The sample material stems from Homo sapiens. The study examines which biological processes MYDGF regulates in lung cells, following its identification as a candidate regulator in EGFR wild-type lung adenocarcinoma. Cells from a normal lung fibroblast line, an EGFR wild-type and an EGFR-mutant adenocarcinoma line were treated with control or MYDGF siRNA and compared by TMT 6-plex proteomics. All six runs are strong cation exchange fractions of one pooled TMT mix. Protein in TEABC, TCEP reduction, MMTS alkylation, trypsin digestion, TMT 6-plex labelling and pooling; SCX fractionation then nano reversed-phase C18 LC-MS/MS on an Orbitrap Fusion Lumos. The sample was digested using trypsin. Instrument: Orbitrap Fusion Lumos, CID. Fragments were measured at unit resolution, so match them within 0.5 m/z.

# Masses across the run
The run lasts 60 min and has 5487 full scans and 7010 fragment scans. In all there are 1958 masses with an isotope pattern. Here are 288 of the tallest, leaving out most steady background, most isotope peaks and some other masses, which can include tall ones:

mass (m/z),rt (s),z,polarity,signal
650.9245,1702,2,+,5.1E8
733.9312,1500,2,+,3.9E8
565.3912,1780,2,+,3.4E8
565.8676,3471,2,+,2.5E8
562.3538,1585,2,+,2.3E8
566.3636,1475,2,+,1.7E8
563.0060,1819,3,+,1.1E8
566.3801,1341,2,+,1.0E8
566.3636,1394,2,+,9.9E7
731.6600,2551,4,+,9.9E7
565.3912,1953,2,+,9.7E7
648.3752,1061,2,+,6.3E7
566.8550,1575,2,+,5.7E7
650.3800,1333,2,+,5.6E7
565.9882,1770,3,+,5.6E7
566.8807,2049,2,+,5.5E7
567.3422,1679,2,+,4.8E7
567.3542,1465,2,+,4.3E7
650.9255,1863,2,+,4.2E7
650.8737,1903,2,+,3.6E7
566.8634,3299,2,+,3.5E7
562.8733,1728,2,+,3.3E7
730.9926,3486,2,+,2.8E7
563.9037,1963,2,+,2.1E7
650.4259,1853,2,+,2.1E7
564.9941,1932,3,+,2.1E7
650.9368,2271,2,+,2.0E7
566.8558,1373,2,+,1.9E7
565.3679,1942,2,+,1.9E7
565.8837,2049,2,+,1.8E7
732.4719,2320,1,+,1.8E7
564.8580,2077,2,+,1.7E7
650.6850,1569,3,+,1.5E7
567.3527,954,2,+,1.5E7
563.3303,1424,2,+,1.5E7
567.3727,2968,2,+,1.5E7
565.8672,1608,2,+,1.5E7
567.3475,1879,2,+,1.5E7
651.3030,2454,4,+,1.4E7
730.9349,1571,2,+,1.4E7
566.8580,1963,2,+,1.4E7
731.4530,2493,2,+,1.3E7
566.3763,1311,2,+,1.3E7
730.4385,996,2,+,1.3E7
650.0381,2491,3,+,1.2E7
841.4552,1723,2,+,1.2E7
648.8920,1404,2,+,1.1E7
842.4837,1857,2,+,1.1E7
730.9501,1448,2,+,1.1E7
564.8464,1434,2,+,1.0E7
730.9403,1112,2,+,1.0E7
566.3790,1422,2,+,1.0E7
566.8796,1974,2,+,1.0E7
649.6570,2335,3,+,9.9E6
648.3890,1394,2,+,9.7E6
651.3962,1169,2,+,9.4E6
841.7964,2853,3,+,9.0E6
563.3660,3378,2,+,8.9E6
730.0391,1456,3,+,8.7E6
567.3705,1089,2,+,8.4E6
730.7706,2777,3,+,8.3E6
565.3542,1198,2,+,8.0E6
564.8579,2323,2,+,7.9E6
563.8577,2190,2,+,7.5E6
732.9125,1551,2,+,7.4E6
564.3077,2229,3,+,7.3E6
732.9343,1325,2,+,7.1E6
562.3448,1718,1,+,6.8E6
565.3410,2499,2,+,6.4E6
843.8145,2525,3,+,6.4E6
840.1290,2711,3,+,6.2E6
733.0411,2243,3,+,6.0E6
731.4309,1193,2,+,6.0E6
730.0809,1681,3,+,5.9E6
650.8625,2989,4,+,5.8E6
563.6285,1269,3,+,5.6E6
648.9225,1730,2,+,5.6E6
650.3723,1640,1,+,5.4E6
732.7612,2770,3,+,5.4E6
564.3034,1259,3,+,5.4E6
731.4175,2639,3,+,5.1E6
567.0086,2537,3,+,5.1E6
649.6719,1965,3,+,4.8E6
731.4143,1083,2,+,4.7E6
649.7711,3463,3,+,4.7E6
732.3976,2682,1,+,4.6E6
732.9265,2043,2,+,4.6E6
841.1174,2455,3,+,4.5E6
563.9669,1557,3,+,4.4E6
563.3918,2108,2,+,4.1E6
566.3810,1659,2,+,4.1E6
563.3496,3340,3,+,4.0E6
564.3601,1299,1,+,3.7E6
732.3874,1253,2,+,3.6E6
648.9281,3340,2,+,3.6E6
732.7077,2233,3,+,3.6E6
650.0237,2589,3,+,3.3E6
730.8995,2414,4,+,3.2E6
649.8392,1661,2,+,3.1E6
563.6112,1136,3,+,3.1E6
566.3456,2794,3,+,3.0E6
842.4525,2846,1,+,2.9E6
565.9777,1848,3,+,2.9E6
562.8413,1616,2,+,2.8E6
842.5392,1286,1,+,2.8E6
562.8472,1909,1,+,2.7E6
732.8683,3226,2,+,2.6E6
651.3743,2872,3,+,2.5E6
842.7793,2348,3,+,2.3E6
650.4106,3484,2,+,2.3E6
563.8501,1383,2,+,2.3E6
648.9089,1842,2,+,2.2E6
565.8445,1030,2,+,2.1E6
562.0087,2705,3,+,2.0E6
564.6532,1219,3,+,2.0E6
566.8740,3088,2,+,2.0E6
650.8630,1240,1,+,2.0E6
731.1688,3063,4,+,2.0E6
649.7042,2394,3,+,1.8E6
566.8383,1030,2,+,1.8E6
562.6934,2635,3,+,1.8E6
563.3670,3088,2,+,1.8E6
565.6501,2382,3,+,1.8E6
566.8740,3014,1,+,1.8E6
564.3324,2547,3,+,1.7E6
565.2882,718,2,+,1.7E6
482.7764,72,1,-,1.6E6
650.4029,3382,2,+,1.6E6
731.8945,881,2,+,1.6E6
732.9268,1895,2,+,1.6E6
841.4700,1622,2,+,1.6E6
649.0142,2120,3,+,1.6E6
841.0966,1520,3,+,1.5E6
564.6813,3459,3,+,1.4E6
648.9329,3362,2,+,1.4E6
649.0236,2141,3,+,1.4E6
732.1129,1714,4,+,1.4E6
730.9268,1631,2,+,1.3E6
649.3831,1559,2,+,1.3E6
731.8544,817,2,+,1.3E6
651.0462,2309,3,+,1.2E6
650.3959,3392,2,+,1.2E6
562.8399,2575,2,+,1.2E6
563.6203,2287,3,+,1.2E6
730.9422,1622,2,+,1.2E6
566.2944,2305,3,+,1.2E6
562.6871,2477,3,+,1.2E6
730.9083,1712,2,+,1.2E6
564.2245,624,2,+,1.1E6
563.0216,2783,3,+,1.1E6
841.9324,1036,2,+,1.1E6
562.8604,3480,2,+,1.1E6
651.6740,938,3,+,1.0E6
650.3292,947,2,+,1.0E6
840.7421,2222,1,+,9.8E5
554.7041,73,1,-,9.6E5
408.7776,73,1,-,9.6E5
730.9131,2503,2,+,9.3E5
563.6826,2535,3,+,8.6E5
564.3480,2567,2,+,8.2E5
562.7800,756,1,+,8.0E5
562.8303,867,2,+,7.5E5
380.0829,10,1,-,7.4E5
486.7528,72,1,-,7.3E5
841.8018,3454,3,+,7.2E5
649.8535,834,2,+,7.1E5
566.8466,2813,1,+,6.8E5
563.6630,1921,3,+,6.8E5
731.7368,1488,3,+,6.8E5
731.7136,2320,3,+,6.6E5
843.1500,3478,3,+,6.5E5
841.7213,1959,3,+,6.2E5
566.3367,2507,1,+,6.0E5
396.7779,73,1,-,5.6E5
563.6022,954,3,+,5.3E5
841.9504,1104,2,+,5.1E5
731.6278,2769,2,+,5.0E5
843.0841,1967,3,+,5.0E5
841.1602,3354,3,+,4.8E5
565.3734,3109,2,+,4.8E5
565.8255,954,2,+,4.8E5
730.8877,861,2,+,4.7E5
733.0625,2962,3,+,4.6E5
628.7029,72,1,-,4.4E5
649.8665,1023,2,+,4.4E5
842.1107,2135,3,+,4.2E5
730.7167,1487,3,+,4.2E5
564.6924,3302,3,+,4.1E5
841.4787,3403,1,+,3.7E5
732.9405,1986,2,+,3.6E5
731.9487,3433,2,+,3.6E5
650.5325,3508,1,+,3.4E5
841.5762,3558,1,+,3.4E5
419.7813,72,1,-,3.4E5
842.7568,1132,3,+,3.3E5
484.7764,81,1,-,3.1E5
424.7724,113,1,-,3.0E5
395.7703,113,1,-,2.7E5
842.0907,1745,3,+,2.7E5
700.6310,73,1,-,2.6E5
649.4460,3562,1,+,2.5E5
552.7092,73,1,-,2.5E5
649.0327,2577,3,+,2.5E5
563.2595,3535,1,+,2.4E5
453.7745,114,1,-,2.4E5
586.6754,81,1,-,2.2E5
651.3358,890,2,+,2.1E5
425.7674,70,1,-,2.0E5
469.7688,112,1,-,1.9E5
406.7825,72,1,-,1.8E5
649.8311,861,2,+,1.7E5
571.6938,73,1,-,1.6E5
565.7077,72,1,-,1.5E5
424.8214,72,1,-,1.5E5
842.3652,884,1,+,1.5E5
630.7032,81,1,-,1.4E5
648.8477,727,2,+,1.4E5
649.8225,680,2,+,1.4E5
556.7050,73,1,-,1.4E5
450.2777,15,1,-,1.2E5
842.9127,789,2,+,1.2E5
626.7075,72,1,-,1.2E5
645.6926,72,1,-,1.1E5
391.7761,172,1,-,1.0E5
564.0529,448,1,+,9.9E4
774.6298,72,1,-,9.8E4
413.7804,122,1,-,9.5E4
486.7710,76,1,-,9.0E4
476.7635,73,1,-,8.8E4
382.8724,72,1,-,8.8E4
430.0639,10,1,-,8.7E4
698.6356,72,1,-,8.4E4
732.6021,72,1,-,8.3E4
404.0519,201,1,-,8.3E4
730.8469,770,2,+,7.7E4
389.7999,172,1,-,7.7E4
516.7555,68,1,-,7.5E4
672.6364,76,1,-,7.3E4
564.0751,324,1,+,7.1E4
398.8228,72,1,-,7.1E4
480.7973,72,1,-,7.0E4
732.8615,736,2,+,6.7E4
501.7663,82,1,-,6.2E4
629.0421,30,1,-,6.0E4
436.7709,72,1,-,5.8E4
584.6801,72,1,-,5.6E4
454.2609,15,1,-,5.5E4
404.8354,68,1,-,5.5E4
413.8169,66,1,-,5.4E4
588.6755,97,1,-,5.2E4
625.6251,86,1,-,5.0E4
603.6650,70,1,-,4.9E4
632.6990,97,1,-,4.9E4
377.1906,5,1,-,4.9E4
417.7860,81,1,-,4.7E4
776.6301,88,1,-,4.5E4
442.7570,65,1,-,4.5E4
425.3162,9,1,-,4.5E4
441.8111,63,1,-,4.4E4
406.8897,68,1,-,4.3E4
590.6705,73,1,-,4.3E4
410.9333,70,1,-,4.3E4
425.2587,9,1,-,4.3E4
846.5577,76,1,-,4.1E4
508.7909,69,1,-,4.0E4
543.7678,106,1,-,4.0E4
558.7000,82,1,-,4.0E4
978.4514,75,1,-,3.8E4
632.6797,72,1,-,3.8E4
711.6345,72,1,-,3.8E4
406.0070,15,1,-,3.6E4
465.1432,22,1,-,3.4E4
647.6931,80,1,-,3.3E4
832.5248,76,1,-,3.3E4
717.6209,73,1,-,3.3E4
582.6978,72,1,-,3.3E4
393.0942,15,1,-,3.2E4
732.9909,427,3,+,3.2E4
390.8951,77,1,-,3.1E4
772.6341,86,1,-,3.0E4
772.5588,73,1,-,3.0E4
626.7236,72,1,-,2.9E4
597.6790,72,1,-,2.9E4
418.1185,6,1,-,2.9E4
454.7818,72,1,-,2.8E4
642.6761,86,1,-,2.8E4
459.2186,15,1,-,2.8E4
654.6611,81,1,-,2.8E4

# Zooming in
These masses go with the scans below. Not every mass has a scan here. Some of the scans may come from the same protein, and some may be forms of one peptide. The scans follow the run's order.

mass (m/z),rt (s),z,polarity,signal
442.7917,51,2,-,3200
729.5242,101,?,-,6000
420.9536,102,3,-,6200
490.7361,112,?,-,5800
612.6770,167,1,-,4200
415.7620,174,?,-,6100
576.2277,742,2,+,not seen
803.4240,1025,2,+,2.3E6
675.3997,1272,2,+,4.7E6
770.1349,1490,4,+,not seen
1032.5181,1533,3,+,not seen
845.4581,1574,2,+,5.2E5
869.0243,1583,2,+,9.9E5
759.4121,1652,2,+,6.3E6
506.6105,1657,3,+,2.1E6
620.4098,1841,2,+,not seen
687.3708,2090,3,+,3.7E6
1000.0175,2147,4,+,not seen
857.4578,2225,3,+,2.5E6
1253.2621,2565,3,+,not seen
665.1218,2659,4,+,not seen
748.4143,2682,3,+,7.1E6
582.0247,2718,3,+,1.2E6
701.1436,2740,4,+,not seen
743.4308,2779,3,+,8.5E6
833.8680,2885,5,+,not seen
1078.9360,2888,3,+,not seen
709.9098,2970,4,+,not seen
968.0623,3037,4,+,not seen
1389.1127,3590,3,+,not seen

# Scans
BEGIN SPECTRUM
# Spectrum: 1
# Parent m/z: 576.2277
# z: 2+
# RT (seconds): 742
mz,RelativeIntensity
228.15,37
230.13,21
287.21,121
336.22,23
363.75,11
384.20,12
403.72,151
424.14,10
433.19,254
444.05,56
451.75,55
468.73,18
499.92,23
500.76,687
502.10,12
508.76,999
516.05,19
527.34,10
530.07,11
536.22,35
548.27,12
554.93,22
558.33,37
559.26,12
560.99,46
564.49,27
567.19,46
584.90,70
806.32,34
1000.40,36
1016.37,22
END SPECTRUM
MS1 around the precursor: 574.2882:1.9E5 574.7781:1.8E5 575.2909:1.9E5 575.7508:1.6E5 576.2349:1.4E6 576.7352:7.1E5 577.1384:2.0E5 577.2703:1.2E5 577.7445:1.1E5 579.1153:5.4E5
What each peak is: no assignments
Possible sequences: none found

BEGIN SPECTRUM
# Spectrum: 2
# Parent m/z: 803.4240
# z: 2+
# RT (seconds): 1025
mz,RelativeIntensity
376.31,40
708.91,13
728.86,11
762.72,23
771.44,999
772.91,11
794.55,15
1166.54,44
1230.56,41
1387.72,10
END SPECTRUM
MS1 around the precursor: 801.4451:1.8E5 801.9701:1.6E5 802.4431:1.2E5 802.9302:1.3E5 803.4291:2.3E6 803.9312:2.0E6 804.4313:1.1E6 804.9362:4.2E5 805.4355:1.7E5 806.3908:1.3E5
What each peak is:
ion	m/z
b7	1230.56
y1	376.31
Possible sequences:
* (ac)-M(ox)QNYK(tmt)YDK(tmt) (fairly high, 90%)
Protein: Phospholipid phosphatase 3 (PLPP3, O14495)

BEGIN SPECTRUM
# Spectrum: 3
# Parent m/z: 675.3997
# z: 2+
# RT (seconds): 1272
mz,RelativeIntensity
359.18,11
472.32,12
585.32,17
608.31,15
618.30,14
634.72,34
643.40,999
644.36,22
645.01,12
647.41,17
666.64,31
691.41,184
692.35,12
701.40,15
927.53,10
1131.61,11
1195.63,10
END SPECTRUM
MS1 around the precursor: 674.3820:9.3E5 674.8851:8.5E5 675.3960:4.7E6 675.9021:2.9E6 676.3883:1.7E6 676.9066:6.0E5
What each peak is:
ion	m/z
parent-H2O++	666.64
y3	618.30
Possible sequences:
* (tmt)-ELLM(ox)NQK(tmt) (fairly high, 90%)
Protein: Protein FAM107B (FAM107B, Q9H098)

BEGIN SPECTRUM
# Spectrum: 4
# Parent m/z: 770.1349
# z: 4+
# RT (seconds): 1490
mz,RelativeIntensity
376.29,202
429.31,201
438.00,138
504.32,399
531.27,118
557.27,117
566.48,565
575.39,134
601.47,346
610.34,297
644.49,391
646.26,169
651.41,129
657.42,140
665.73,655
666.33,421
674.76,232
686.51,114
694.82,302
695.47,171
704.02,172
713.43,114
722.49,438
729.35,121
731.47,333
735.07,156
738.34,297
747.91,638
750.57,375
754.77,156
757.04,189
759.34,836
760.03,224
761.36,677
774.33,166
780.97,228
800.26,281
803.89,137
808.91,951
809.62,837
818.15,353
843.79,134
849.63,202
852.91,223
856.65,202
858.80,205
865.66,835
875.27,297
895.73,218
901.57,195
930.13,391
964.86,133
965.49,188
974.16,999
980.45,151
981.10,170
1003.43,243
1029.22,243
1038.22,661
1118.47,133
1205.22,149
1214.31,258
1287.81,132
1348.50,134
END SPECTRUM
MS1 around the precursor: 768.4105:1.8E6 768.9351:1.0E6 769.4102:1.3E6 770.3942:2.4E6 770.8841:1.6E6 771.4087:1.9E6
What each peak is: no assignments
Possible sequences: no reliable match

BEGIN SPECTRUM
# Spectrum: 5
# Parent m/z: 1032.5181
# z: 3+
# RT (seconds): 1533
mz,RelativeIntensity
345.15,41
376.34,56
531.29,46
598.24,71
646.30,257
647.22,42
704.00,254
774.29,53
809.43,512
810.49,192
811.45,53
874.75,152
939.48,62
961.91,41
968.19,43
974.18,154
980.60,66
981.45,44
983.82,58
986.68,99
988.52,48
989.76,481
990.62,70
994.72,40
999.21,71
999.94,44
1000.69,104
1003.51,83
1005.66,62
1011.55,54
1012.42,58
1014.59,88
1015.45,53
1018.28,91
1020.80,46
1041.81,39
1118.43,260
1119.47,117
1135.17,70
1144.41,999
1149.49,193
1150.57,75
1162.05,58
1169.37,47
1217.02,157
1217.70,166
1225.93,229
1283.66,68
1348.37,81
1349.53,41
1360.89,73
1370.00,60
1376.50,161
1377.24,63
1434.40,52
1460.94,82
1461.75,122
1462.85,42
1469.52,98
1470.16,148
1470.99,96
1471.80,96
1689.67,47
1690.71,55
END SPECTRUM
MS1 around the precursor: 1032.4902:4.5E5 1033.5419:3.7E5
What each peak is:
ion	m/z
b19++	1144.41
y5	809.43
y16++	989.76
b8	1118.43
b4	646.30
y11++	704.00
y20++	1225.93
y9	1149.49
y5 iso1	810.49
y23++	1376.50
y20-H2O++ or y20-NH3++	1217.02
b15++	974.18
y14++	874.75
b11	1461.75
b8 iso1	1119.47
b7	1003.51
y9 iso1	1150.57
b23++	1360.89
b19-H2O++	1135.17
y16-H2O++	980.60
y1	376.34
b13 iso1	1690.71
b5	774.29
b13	1689.67
b3	531.29
b11 iso1	1462.85
b4 iso1	647.22
b1	345.15
Possible sequences:
* (tmt)-DGEDQTQDTELVETRPAGDGTFQK(tmt) (high, 99%)
Protein: HLA class I histocompatibility antigen, A alpha chain (HLA-A, P04439) (or a close relative)

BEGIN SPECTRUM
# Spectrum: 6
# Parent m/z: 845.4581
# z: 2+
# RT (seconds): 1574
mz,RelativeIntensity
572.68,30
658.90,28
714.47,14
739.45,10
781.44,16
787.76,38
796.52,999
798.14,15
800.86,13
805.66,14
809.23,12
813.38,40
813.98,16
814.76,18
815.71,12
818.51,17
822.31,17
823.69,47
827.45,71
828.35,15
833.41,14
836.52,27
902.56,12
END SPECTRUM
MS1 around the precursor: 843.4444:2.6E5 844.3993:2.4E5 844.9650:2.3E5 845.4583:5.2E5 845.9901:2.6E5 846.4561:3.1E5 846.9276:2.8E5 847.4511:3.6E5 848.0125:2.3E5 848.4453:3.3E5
What each peak is: no assignments
Possible sequences: none found

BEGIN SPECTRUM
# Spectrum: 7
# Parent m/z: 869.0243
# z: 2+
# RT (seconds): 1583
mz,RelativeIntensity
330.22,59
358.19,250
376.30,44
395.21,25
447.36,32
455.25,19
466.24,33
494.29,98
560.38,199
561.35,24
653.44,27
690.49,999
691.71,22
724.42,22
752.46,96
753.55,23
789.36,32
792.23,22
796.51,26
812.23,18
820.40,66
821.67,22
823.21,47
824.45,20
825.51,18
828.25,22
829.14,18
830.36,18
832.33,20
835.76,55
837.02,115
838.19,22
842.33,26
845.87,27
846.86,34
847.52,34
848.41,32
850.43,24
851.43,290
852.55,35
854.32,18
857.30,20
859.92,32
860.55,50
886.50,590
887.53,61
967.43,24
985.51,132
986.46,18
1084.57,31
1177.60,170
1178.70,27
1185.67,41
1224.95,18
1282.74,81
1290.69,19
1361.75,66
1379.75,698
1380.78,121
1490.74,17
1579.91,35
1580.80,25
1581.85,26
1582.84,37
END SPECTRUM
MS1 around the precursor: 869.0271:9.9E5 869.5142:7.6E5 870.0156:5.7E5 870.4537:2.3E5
What each peak is:
ion	m/z
y12++	690.49
y12	1379.75
y7	886.50
b6	851.43
b1	358.19
y3	560.38
b10	1177.60
y8	985.51
y12 iso1	1380.78
b5	752.46
y11	1282.74
y7 iso1	887.53
a1	330.22
y1	376.30
y10	1185.67
b6 iso1	852.55
y6	789.36
y2	447.36
y9	1084.57
b4	653.44
b10 iso1	1178.70
y6++	395.21
y3 iso1	561.35
b5 iso1	753.55
a5	724.42
b2	455.25
b11	1290.69
y8 iso1	986.46
Possible sequences:
* (tmt)-QPPTVVPGGDLAK(tmt) (high, 99%)
Protein: Tubulin alpha-1A chain (TUBA1A, Q71U36) (or a close relative)

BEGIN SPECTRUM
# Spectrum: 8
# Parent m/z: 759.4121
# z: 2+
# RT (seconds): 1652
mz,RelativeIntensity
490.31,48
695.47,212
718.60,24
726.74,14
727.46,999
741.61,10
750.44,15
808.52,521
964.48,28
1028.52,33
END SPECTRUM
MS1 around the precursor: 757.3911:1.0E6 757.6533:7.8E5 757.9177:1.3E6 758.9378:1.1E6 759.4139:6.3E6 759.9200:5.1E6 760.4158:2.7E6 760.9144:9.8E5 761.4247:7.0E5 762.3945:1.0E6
What each peak is:
ion	m/z
y2	490.31
b6	1028.52
y4	718.60
Possible sequences:
* (tmt)-M(ox)YLM(ox)LDNK(tmt) (fairly high, 90%)
Protein: Signal transducer and activator of transcription 1-alpha/beta (STAT1, P42224)

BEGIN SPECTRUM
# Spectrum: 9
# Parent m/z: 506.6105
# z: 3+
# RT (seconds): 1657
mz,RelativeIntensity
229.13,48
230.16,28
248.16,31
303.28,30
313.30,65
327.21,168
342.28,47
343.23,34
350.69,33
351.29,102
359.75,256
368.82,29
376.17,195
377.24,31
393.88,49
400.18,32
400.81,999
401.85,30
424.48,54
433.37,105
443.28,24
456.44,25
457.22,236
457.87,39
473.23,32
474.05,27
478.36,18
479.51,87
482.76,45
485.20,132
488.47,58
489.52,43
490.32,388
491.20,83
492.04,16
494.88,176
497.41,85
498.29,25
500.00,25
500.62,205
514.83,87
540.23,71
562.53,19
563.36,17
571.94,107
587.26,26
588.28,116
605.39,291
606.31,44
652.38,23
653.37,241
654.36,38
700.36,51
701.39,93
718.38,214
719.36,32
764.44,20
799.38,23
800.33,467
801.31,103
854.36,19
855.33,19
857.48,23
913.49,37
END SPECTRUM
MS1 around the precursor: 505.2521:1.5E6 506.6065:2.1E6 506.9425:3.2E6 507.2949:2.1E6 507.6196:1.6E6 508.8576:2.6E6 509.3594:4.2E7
What each peak is:
ion	m/z
b4++	400.81
b4	800.33
y2	490.32
y3	605.39
y4++	359.75
b3	653.37
b5++	457.22
y4	718.38
parent-H2O+++	500.62
y1	376.17
b3++	327.21
y3-NH3	588.28
b7++	571.94
y5++	433.37
b4 iso1	801.31
y4-NH3	701.39
b6++	514.83
y2 iso1	491.20
b2	540.23
y4-H2O	700.36
y3 iso1	606.31
b3 iso1	654.36
b5	913.49
y2-NH3	473.23
y4 iso1	719.36
y3-H2O	587.26
Possible sequences:
* (tmt)-M(ox)YLM(ox)LDNK(tmt) (high, 99%)
Protein: Signal transducer and activator of transcription 1-alpha/beta (STAT1, P42224)

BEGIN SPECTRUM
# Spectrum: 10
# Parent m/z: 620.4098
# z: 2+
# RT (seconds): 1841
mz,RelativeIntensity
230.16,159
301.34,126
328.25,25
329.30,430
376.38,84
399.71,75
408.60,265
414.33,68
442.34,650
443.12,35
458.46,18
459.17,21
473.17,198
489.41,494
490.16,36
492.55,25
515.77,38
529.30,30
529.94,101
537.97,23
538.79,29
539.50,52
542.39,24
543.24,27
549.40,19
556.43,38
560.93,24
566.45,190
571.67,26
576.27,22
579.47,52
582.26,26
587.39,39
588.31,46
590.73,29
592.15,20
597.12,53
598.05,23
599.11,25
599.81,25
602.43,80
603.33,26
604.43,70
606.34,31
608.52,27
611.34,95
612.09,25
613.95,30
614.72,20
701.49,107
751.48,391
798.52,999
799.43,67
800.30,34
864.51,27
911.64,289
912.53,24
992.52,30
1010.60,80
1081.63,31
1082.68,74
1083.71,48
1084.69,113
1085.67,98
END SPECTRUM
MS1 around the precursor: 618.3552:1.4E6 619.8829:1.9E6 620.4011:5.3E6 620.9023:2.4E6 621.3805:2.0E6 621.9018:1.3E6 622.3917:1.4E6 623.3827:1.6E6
What each peak is:
ion	m/z
y5	798.52
b2	442.34
y2	489.41
b1	329.30
b5	751.48
y6	911.64
a1	301.34
y4	701.49
parent-H2O++	611.34
y1	376.38
y3	604.43
a2	414.33
y5 iso1	799.43
b3	539.50
y3-NH3	587.39
b6	864.51
a4	608.52
y6 iso1	912.53
Possible sequences:
* (tmt)-VLPPDLK(tmt) (high, 99%)
Protein: Succinate dehydrogenase assembly factor 3, mitochondrial (SDHAF3, Q9NRP4)

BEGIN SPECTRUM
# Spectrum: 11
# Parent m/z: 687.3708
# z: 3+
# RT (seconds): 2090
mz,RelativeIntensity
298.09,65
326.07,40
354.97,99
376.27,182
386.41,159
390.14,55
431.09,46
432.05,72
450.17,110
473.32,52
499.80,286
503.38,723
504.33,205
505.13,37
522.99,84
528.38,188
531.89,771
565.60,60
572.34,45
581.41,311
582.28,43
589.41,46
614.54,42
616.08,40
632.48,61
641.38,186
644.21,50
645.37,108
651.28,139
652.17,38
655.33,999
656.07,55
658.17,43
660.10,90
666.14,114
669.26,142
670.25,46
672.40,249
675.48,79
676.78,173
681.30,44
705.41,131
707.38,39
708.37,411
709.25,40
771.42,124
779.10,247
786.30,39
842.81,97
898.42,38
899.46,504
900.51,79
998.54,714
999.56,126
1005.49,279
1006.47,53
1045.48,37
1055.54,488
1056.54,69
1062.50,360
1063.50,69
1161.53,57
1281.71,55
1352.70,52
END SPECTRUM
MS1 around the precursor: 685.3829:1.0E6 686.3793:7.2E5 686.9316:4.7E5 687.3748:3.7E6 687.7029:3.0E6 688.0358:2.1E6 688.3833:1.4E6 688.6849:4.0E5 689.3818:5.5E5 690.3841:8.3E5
What each peak is:
ion	m/z
y8++	531.89
y7++	503.38
b7	998.54
b6	899.46
b8	1055.54
y4	708.37
y8	1062.50
y9++	581.41
b7++	499.80
y7	1005.49
b4	672.40
b13++	779.10
y2	504.33
b8++	528.38
b10++	641.38
y1	376.27
b11++	676.78
b5++	386.41
y3	651.28
b12++	705.41
b7 iso1	999.56
b5	771.42
y10++	645.37
y4++	354.97
b14++	842.81
y8-H2O++	522.99
b6 iso1	900.51
b8 iso1	1056.54
y8 iso1	1063.50
b10-H2O++	632.48
y9	1161.53
b10	1281.71
y7 iso1	1006.47
b11	1352.70
y9-H2O++	572.34
y4 iso1	709.25
y3 iso1	652.17
y2 iso1	505.13
y8-NH3	1045.48
Possible sequences:
* (tmt)-S(-h2o)PFEVQVGPEAGM(ox)QK(tmt) (low, 55%)
* (tmt)-SPFE(-h2o)VQVGPEAGM(ox)QK(tmt) (very low, 35%)
Protein: Filamin-B (FLNB, O75369)

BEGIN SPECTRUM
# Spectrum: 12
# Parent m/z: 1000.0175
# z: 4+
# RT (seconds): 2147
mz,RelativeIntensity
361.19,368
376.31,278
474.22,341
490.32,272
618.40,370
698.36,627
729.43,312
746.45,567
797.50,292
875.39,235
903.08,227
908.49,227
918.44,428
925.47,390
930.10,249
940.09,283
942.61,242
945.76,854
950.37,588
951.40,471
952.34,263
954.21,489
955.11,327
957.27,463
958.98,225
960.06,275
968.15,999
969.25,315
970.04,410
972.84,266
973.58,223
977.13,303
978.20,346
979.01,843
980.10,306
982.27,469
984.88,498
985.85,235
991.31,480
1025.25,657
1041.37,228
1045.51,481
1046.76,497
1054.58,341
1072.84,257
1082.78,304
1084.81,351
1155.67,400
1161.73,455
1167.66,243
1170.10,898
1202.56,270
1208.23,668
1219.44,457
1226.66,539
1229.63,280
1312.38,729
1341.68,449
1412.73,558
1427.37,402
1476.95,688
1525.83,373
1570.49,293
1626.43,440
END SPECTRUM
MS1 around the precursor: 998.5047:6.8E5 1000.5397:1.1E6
What each peak is:
ion	m/z
b21++	1312.38
b24++	1476.95
b15++	1025.25
y4	746.45
y7	1045.51
b19++	1219.44
b18++	1161.73
b27++	1626.43
b23++	1427.37
y3	618.40
b16++	1082.78
y1	376.31
y2	490.32
y22+++	942.61
b8-H2O	1041.37
y15-H2O++	908.49
Possible sequences:
* (tmt)-EAELENSGLALYDGK(tmt)DGTDGETEVGEIQQNK(tmt) (fairly high, 90%)
Protein: Zinc finger CCHC domain-containing protein 8 (ZCCHC8, Q6NZY4)

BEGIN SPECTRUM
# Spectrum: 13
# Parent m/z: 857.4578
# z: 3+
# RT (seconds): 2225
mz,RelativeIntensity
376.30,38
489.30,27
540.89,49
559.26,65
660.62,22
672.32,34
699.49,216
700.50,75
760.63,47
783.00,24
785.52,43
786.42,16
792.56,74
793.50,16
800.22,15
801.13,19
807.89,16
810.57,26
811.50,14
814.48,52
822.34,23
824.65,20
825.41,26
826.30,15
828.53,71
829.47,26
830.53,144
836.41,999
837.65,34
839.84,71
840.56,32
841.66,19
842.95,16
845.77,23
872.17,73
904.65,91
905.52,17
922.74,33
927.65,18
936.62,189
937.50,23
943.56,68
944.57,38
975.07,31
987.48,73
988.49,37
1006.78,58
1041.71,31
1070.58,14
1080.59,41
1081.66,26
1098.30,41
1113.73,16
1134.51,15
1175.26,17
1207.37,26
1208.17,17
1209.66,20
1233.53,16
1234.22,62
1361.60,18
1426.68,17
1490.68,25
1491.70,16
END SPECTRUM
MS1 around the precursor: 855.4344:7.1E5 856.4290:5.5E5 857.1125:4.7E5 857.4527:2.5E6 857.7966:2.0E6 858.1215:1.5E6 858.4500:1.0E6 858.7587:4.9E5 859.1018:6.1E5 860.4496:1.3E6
What each peak is:
ion	m/z
y4	699.49
b14++	936.62
y4 iso1	700.50
y11++	792.56
b7	987.48
y5	828.53
y6	943.56
b3	559.26
y15++	1006.78
b12++	814.48
y7++	540.89
b5	785.52
y7	1080.59
y1	376.30
y6 iso1	944.57
b7 iso1	988.49
b4	672.32
b16++	1041.71
y2	489.30
y5 iso1	829.47
y5-H2O	810.57
y7 iso1	1081.66
b11	1490.68
y8	1209.66
b11 iso1	1491.70
b5 iso1	786.42
b8	1134.51
y5-H2O iso1	811.50
Possible sequences:
* (tmt)-N(deam)VDLLSDM(ox)VQEHDEPILK(tmt) (fairly high, 95%)
Protein: Nucleosome assembly protein 1-like 1 (NAP1L1, P55209)

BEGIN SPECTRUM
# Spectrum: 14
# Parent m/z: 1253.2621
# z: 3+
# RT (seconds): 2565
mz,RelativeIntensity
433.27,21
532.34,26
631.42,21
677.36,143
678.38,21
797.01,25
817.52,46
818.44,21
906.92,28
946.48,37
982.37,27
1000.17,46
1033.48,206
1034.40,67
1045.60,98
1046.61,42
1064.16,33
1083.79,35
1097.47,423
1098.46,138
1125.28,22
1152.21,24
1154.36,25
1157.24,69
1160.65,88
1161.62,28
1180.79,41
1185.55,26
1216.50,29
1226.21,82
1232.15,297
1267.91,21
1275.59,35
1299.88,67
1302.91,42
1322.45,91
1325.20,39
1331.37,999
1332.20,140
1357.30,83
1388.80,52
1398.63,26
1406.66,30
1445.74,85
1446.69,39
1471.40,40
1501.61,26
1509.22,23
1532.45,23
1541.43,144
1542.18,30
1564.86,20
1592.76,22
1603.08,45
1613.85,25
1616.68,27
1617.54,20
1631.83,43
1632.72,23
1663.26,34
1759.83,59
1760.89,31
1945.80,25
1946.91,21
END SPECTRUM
What each peak is:
ion	m/z
y24++	1331.37
b9	1097.47
y28++	1541.43
b5	677.36
b9 iso1	1098.46
y7	1045.60
y24-H2O++ or y24-NH3++	1322.45
y8	1160.65
y11	1445.74
b26++	1357.30
y15	1759.83
y10	1388.80
y5	817.52
b18++	1000.17
y13	1631.83
y7 iso1	1046.61
y23++	1302.91
y21++	1180.79
y11 iso1	1446.69
y6	946.48
y9	1275.59
b20++	1064.16
y15 iso1	1760.89
b27++	1406.66
b16++	906.92
y8 iso1	1161.62
b8	982.37
y3	532.34
b23++	1185.55
b12	1398.63
b14++	797.01
b10	1154.36
b14	1592.76
y4	631.42
b5 iso1	678.38
y2	433.27
y5 iso1	818.44
Possible sequences:
* (tmt)-GGAFDGTM(ox)N(deam)GPFGHGYGEGAGEGIDDVEWVVGK(tmt) (high, 98%)
Protein: EH domain-containing protein 1 (EHD1, Q9H4M9)

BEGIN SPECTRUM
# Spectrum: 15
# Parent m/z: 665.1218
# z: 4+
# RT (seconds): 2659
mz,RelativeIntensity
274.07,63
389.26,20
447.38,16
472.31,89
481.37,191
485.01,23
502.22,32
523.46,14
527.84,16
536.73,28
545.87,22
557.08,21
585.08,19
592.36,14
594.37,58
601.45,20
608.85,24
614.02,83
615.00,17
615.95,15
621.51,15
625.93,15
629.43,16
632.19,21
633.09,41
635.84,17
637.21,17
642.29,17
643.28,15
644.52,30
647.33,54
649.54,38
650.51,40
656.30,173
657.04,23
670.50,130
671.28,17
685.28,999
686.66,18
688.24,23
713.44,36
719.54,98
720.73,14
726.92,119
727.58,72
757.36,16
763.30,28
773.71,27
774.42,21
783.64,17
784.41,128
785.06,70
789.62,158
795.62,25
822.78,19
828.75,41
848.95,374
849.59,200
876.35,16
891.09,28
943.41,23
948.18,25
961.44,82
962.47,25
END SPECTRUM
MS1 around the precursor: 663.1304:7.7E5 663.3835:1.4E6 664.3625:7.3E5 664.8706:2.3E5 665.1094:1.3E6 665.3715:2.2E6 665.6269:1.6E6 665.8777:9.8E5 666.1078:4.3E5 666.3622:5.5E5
What each peak is:
ion	m/z
b13++	848.95
y8++	481.37
b10++	670.50
b12++	784.41
b11++	726.92
b9++	614.02
y8	961.44
y2	274.07
y4	502.22
y6	763.30
y8 iso1	962.47
b15++	948.18
y8-H2O	943.41
y9++	545.87
Possible sequences:
* (tmt)-ALFARPDLLLLDEPTNM(ox)LDVR (high, 99%)
Protein: ATP-binding cassette sub-family F member 3 (ABCF3, Q9NUQ8)

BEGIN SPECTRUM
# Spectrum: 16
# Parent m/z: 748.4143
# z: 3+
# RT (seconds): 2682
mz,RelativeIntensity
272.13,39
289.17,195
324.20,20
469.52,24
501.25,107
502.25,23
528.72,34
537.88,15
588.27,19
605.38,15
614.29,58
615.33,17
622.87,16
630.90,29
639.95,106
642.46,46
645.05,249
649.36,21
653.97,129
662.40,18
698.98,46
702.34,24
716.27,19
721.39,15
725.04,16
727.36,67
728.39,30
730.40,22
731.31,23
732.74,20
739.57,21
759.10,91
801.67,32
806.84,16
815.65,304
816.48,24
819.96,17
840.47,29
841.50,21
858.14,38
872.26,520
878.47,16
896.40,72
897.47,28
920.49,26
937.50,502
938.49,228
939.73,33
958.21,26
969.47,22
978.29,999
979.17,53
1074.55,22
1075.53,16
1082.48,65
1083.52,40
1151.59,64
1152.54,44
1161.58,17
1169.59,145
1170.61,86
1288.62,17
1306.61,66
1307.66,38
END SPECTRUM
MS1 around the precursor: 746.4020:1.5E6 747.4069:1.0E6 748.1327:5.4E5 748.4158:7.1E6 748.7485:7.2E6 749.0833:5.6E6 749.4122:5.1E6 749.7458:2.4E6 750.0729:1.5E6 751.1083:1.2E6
What each peak is:
ion	m/z
b15++	978.29
b13++	872.26
y8	937.50
b12++	815.65
b9-H2O++	645.05
y8 iso1	938.49
y2	289.17
b8	1169.59
b9++	653.97
y4	501.25
b11++	759.10
b8 iso1	1170.61
b6	896.40
y6	727.36
b9	1306.61
b7	1082.48
b8-H2O	1151.59
y5	614.29
b8-H2O iso1	1152.54
b7 iso1	1083.52
y2-NH3	272.13
b9 iso1	1307.66
y9-H2O++	528.72
y6 iso1	728.39
y7	840.47
b6 iso1	897.47
y16++	958.21
y8++	469.52
b10++	702.34
b5-H2O	731.31
y4 iso1	502.25
y9	1074.55
b4	662.40
y5 iso1	615.33
y10	1161.58
y9 iso1	1075.53
b3	605.38
Possible sequences:
* (tmt)-VYIGSFWSHPLLIPDNR (high, 99%)
Protein: EH domain-containing protein 1 (EHD1, Q9H4M9) (or a close relative)

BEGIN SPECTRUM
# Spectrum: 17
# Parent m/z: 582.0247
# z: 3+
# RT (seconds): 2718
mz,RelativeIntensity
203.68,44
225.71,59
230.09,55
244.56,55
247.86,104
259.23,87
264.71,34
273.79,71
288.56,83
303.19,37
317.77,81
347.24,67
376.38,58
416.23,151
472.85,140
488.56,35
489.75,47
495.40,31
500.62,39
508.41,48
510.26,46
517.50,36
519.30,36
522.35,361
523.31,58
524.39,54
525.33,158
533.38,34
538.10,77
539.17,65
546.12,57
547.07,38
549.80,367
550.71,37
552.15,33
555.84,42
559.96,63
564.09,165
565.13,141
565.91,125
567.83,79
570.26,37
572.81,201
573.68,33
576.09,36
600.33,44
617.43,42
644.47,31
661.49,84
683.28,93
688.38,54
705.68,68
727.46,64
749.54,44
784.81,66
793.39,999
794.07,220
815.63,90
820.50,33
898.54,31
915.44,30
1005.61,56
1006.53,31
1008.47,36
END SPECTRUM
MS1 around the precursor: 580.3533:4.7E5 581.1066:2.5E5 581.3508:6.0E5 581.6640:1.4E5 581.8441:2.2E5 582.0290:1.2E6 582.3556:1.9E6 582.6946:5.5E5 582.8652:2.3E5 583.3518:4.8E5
What each peak is: no assignments
Possible sequences: none found

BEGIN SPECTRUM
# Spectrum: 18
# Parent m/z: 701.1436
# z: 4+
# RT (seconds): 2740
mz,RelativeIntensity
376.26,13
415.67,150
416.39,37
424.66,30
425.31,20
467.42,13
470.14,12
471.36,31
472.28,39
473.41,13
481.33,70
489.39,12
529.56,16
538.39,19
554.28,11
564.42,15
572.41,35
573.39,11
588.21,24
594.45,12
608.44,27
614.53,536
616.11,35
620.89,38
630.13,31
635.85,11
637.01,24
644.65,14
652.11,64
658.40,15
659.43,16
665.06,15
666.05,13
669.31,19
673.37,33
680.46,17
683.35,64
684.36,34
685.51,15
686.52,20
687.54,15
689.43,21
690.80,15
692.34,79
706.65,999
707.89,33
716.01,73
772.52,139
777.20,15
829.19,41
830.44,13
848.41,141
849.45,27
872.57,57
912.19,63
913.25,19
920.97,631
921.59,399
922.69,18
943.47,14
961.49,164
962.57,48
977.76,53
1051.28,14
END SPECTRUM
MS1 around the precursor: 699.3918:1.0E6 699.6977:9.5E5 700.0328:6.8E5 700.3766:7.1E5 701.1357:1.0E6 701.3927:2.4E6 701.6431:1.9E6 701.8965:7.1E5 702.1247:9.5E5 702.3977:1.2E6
What each peak is:
ion	m/z
y17++	920.97
y17+++	614.53
b6	961.49
b5-H2O++	415.67
b5	848.41
y14++	772.52
y13++	716.01
b4-H2O	683.35
y16++	872.57
y18++	977.76
b6 iso1	962.57
y15++	829.19
b3	572.41
b2	471.36
b5 iso1	849.45
b3 iso1	573.39
Possible sequences:
* (tmt)-QLTEM(ox)LPSILNQLGADSLTSLRR (high, 99%)
Protein: Transcription factor BTF3 (BTF3, P20290)

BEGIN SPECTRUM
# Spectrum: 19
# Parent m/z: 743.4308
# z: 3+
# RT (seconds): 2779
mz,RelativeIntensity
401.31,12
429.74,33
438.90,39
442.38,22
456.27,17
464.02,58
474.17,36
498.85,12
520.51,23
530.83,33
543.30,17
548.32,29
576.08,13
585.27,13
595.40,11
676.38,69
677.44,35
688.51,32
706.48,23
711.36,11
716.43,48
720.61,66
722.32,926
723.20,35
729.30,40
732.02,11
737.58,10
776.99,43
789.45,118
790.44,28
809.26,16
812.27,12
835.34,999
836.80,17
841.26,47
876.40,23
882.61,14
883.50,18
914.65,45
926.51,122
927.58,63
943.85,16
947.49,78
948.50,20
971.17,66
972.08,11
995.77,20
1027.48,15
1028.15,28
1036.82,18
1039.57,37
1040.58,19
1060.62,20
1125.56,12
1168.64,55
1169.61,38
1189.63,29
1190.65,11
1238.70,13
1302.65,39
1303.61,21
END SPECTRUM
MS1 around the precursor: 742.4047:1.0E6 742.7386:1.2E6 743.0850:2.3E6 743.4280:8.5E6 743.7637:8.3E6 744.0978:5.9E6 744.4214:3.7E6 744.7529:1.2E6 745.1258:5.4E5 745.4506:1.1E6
What each peak is:
ion	m/z
y7	926.51
y6	789.45
b7	947.49
y5	676.38
b15++	971.17
y7 iso1	927.58
y9	1168.64
b14++	914.65
b12++	776.99
b5	729.30
b10	1302.65
y9 iso1	1169.61
y8	1039.57
y5 iso1	677.44
b8++	530.83
y4	548.32
b9	1189.63
y6 iso1	790.44
b6	876.40
y8++	520.51
b10 iso1	1303.61
b7 iso1	948.50
b8	1060.62
y8 iso1	1040.58
b9 iso1	1190.65
Possible sequences:
* (tmt)-ILSGEM(ox)AIELHLQFLIR (high, 99%)
Protein: 26S proteasome non-ATPase regulatory subunit 1 (PSMD1, Q99460)

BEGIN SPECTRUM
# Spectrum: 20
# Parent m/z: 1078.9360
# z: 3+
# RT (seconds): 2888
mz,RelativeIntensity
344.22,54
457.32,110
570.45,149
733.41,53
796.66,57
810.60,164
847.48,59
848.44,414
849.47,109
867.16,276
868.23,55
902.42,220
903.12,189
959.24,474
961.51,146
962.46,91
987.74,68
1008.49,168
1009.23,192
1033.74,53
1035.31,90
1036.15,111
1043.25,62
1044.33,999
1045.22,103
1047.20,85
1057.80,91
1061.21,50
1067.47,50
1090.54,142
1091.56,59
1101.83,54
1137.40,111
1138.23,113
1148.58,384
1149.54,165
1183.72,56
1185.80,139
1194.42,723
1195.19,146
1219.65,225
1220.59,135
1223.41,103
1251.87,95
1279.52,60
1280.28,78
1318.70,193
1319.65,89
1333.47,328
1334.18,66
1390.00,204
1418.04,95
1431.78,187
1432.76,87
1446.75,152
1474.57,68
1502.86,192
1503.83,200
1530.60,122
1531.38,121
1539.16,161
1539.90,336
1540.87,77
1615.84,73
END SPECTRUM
What each peak is:
ion	m/z
y16++	1044.33
y19++	1194.42
b13++	959.24
b5	848.44
b8	1148.58
y21++	1333.47
b11++	867.16
y10	1219.65
b12++	902.42
y22++	1390.00
y13 iso1	1503.83
y11	1318.70
y13	1502.86
y12	1431.78
b14++	1008.49
b8 iso1	1149.54
b10++	810.60
y23++	1446.75
b3	570.45
y8	961.51
y9	1090.54
b17-H2O++ or y19-NH3++	1185.80
y10 iso1	1220.59
y18++ or b16++	1137.40
b2	457.32
b5 iso1	849.47
b18++	1223.41
y20++	1251.87
b21++	1418.04
y16-H2O++	1035.31
y11 iso1	1319.65
y12 iso1	1432.76
y14	1615.84
b22++	1474.57
y9 iso1	1091.56
y7	847.48
y19+++	796.66
y17++	1101.83
b1	344.22
b4	733.41
b7	1033.74
Possible sequences:
* (tmt)-NLIYDNADNK(tmt)LALVEENGIFELLR (high, 99%)
Protein: Plakophilin-3 (PKP3, Q9Y446)

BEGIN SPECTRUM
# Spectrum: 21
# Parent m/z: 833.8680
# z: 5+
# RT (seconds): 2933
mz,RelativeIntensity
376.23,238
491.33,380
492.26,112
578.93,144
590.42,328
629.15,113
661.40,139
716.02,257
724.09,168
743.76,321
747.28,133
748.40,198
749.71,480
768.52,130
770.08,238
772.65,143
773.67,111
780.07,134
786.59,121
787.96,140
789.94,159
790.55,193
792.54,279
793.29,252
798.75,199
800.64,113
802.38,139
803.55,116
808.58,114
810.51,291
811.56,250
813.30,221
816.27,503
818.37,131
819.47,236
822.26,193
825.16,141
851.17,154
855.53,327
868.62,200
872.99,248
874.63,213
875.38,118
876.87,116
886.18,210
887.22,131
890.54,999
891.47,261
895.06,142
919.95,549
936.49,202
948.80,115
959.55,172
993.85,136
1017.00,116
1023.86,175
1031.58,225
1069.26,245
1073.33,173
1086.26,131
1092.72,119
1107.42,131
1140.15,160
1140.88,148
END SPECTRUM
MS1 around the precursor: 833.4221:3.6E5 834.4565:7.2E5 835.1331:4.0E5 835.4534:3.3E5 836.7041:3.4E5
What each peak is:
ion	m/z
b6	890.54
y2	491.33
y3	590.42
b6 iso1	891.47
y1	376.23
y5	748.40
b17++	1023.86
b18++	1073.33
b13++	789.94
y4	661.40
y2 iso1	492.26
Possible sequences:
* (tmt)-FELTGIPPAPR(me)GVPQIEVTFDIDANGILNVSAVDK(tmt) (very low, 30%)
Protein: Heat shock cognate 71 kDa protein (HSPA8, P11142), if the peptide is right

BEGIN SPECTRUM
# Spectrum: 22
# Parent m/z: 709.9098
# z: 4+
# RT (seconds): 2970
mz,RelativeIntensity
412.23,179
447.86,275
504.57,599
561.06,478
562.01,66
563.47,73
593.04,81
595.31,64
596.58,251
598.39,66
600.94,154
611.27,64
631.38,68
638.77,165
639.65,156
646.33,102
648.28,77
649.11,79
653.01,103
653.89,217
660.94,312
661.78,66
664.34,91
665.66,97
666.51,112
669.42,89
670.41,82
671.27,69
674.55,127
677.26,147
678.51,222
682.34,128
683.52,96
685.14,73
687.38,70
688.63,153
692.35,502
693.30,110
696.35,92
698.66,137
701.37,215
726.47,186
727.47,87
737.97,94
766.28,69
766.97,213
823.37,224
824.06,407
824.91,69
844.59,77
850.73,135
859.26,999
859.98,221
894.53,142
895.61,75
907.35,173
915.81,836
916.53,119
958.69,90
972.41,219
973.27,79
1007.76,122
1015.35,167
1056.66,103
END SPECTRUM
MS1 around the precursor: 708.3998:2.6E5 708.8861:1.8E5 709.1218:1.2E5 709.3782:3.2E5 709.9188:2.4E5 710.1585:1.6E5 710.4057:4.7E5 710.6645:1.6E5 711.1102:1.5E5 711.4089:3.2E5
What each peak is:
ion	m/z
y15++	859.26
y16++	915.81
b9++	504.57
b10++	561.06
y14++ or b7	823.37
b6	726.47
b8	894.53
y18++ or b9	1007.76
y12++	737.97
b5	669.42
b6 iso1	727.47
b8 iso1	895.61
y13++	766.28
b4	598.39
Possible sequences:
* (tmt)-ALLAAGPALIANGDELVAAVWPYRR (fairly high, 90%)
Protein: Endoplasmic reticulum transmembrane helix translocase (ATP13A1, Q9HD20)

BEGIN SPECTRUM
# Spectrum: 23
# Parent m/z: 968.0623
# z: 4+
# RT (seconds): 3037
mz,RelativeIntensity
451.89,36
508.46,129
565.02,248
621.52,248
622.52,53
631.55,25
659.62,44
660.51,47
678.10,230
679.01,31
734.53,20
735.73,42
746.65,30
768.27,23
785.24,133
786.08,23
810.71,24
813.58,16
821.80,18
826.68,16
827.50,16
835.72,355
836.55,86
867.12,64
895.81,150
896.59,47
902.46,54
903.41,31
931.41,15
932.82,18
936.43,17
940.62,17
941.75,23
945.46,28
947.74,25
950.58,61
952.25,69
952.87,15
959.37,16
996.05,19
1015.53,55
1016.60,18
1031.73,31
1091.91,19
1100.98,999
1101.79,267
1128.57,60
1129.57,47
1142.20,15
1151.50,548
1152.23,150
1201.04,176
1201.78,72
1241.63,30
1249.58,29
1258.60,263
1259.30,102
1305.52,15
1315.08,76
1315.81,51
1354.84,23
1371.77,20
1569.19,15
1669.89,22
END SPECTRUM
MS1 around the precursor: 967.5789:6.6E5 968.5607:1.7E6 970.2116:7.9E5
What each peak is:
ion	m/z
y19++	1100.98
y20++	1151.50
b13++	835.72
y22++	1258.60
b9++	621.52
b8++	565.02
b10++	678.10
y21++	1201.04
y15++	895.81
b12++	785.24
b7++	508.46
y23++	1315.08
y14++	867.12
b8	1128.57
b7	1015.53
b6	902.46
b8 iso1	1129.57
b17-H2O++	1031.73
b6 iso1	903.41
b9	1241.63
y13++	810.71
y6-NH3	941.75
b10	1354.84
b13	1669.89
b7 iso1	1016.60
Possible sequences:
* (tmt)-SENVQDLLLLDVTPLSLGIETAGGVM(ox)TVLIK(tmt)R (high, 99%)
Protein: Heat shock cognate 71 kDa protein (HSPA8, P11142)

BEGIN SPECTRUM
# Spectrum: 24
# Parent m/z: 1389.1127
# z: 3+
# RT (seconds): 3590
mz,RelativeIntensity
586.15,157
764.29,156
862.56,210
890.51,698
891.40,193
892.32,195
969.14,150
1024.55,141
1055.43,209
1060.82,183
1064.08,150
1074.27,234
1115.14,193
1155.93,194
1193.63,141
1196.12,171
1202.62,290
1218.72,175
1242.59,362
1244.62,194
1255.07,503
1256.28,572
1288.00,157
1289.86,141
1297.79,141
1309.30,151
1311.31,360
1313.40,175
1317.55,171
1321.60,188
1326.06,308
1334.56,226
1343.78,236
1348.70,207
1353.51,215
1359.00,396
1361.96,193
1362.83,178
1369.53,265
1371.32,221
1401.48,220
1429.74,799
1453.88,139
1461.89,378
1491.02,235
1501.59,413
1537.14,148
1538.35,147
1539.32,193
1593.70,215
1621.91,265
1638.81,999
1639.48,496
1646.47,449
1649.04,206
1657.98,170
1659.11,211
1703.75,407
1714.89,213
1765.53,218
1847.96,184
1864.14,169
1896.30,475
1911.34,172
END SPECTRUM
What each peak is:
ion	m/z
y29++	1638.81
y12	1429.74
b6	890.51
b21++	1255.07
y11	1359.00
b22++	1311.31
y23++	1343.78
a6	862.56
y10	1244.62
b6 iso1	891.40
y18++	1060.82
y14	1657.98
b18-H2O++	1064.08
Possible sequences:
* (tmt)-FELTGIPPAPR(me)GVPQIEVTFDIDANGILNVSAVDK(tmt) (very low, 30%)
Protein: Heat shock cognate 71 kDa protein (HSPA8, P11142), if the peptide is right

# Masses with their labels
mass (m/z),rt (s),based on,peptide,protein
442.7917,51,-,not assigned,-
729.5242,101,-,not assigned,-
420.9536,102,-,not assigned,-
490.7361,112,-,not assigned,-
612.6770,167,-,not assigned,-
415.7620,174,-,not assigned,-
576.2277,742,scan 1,not assigned,-
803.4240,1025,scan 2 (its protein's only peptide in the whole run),(ac)-M(ox)QNYK(tmt)YDK(tmt),PLPP3 (rests on one peptide)
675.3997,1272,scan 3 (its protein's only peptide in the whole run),(tmt)-ELLM(ox)NQK(tmt),FAM107B (rests on one peptide)
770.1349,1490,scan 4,not assigned,-
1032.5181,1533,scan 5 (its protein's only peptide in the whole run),(tmt)-DGEDQTQDTELVETRPAGDGTFQK(tmt),HLA-A (or a close relative) (rests on one peptide)
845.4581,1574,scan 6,not assigned,-
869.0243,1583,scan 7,(tmt)-QPPTVVPGGDLAK(tmt),TUBA1A (or a close relative)
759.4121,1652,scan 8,(tmt)-M(ox)YLM(ox)LDNK(tmt),STAT1
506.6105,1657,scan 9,(tmt)-M(ox)YLM(ox)LDNK(tmt),STAT1
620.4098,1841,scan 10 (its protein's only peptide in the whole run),(tmt)-VLPPDLK(tmt),SDHAF3 (rests on one peptide)
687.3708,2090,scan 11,(tmt)-S(-h2o)PFEVQVGPEAGM(ox)QK(tmt) (site uncertain),FLNB
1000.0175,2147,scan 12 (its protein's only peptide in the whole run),(tmt)-EAELENSGLALYDGK(tmt)DGTDGETEVGEIQQNK(tmt),ZCCHC8 (rests on one peptide)
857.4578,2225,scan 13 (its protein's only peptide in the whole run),(tmt)-N(deam)VDLLSDM(ox)VQEHDEPILK(tmt),NAP1L1 (rests on one peptide)
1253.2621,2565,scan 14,(tmt)-GGAFDGTM(ox)N(deam)GPFGHGYGEGAGEGIDDVEWVVGK(tmt),EHD1
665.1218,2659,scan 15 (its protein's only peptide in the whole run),(tmt)-ALFARPDLLLLDEPTNM(ox)LDVR,ABCF3 (rests on one peptide)
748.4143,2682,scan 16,(tmt)-VYIGSFWSHPLLIPDNR,EHD1 (or a close relative)
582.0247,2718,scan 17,not assigned,-
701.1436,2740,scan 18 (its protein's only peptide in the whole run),(tmt)-QLTEM(ox)LPSILNQLGADSLTSLRR,BTF3 (rests on one peptide)
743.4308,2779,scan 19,(tmt)-ILSGEM(ox)AIELHLQFLIR,PSMD1
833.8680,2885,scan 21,(tmt)-FELTGIPPAPR(me)GVPQIEVTFDIDANGILNVSAVDK(tmt) (only a guess),"HSPA8, if the peptide is right"
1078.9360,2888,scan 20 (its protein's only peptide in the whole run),(tmt)-NLIYDNADNK(tmt)LALVEENGIFELLR,PKP3 (rests on one peptide)
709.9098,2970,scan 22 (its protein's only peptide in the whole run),(tmt)-ALLAAGPALIANGDELVAAVWPYRR,ATP13A1 (rests on one peptide)
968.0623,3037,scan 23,(tmt)-SENVQDLLLLDVTPLSLGIETAGGVM(ox)TVLIK(tmt)R,HSPA8
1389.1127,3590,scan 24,(tmt)-FELTGIPPAPR(me)GVPQIEVTFDIDANGILNVSAVDK(tmt) (only a guess),"HSPA8, if the peptide is right"

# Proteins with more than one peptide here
- Scans 14 and 16: 2 peptides of EH domain-containing protein 1 (EHD1, Q9H4M9). These scans cover residues 252-268 and 411-443 of its 534 residues. 1 of the peptides could also come from a close relative.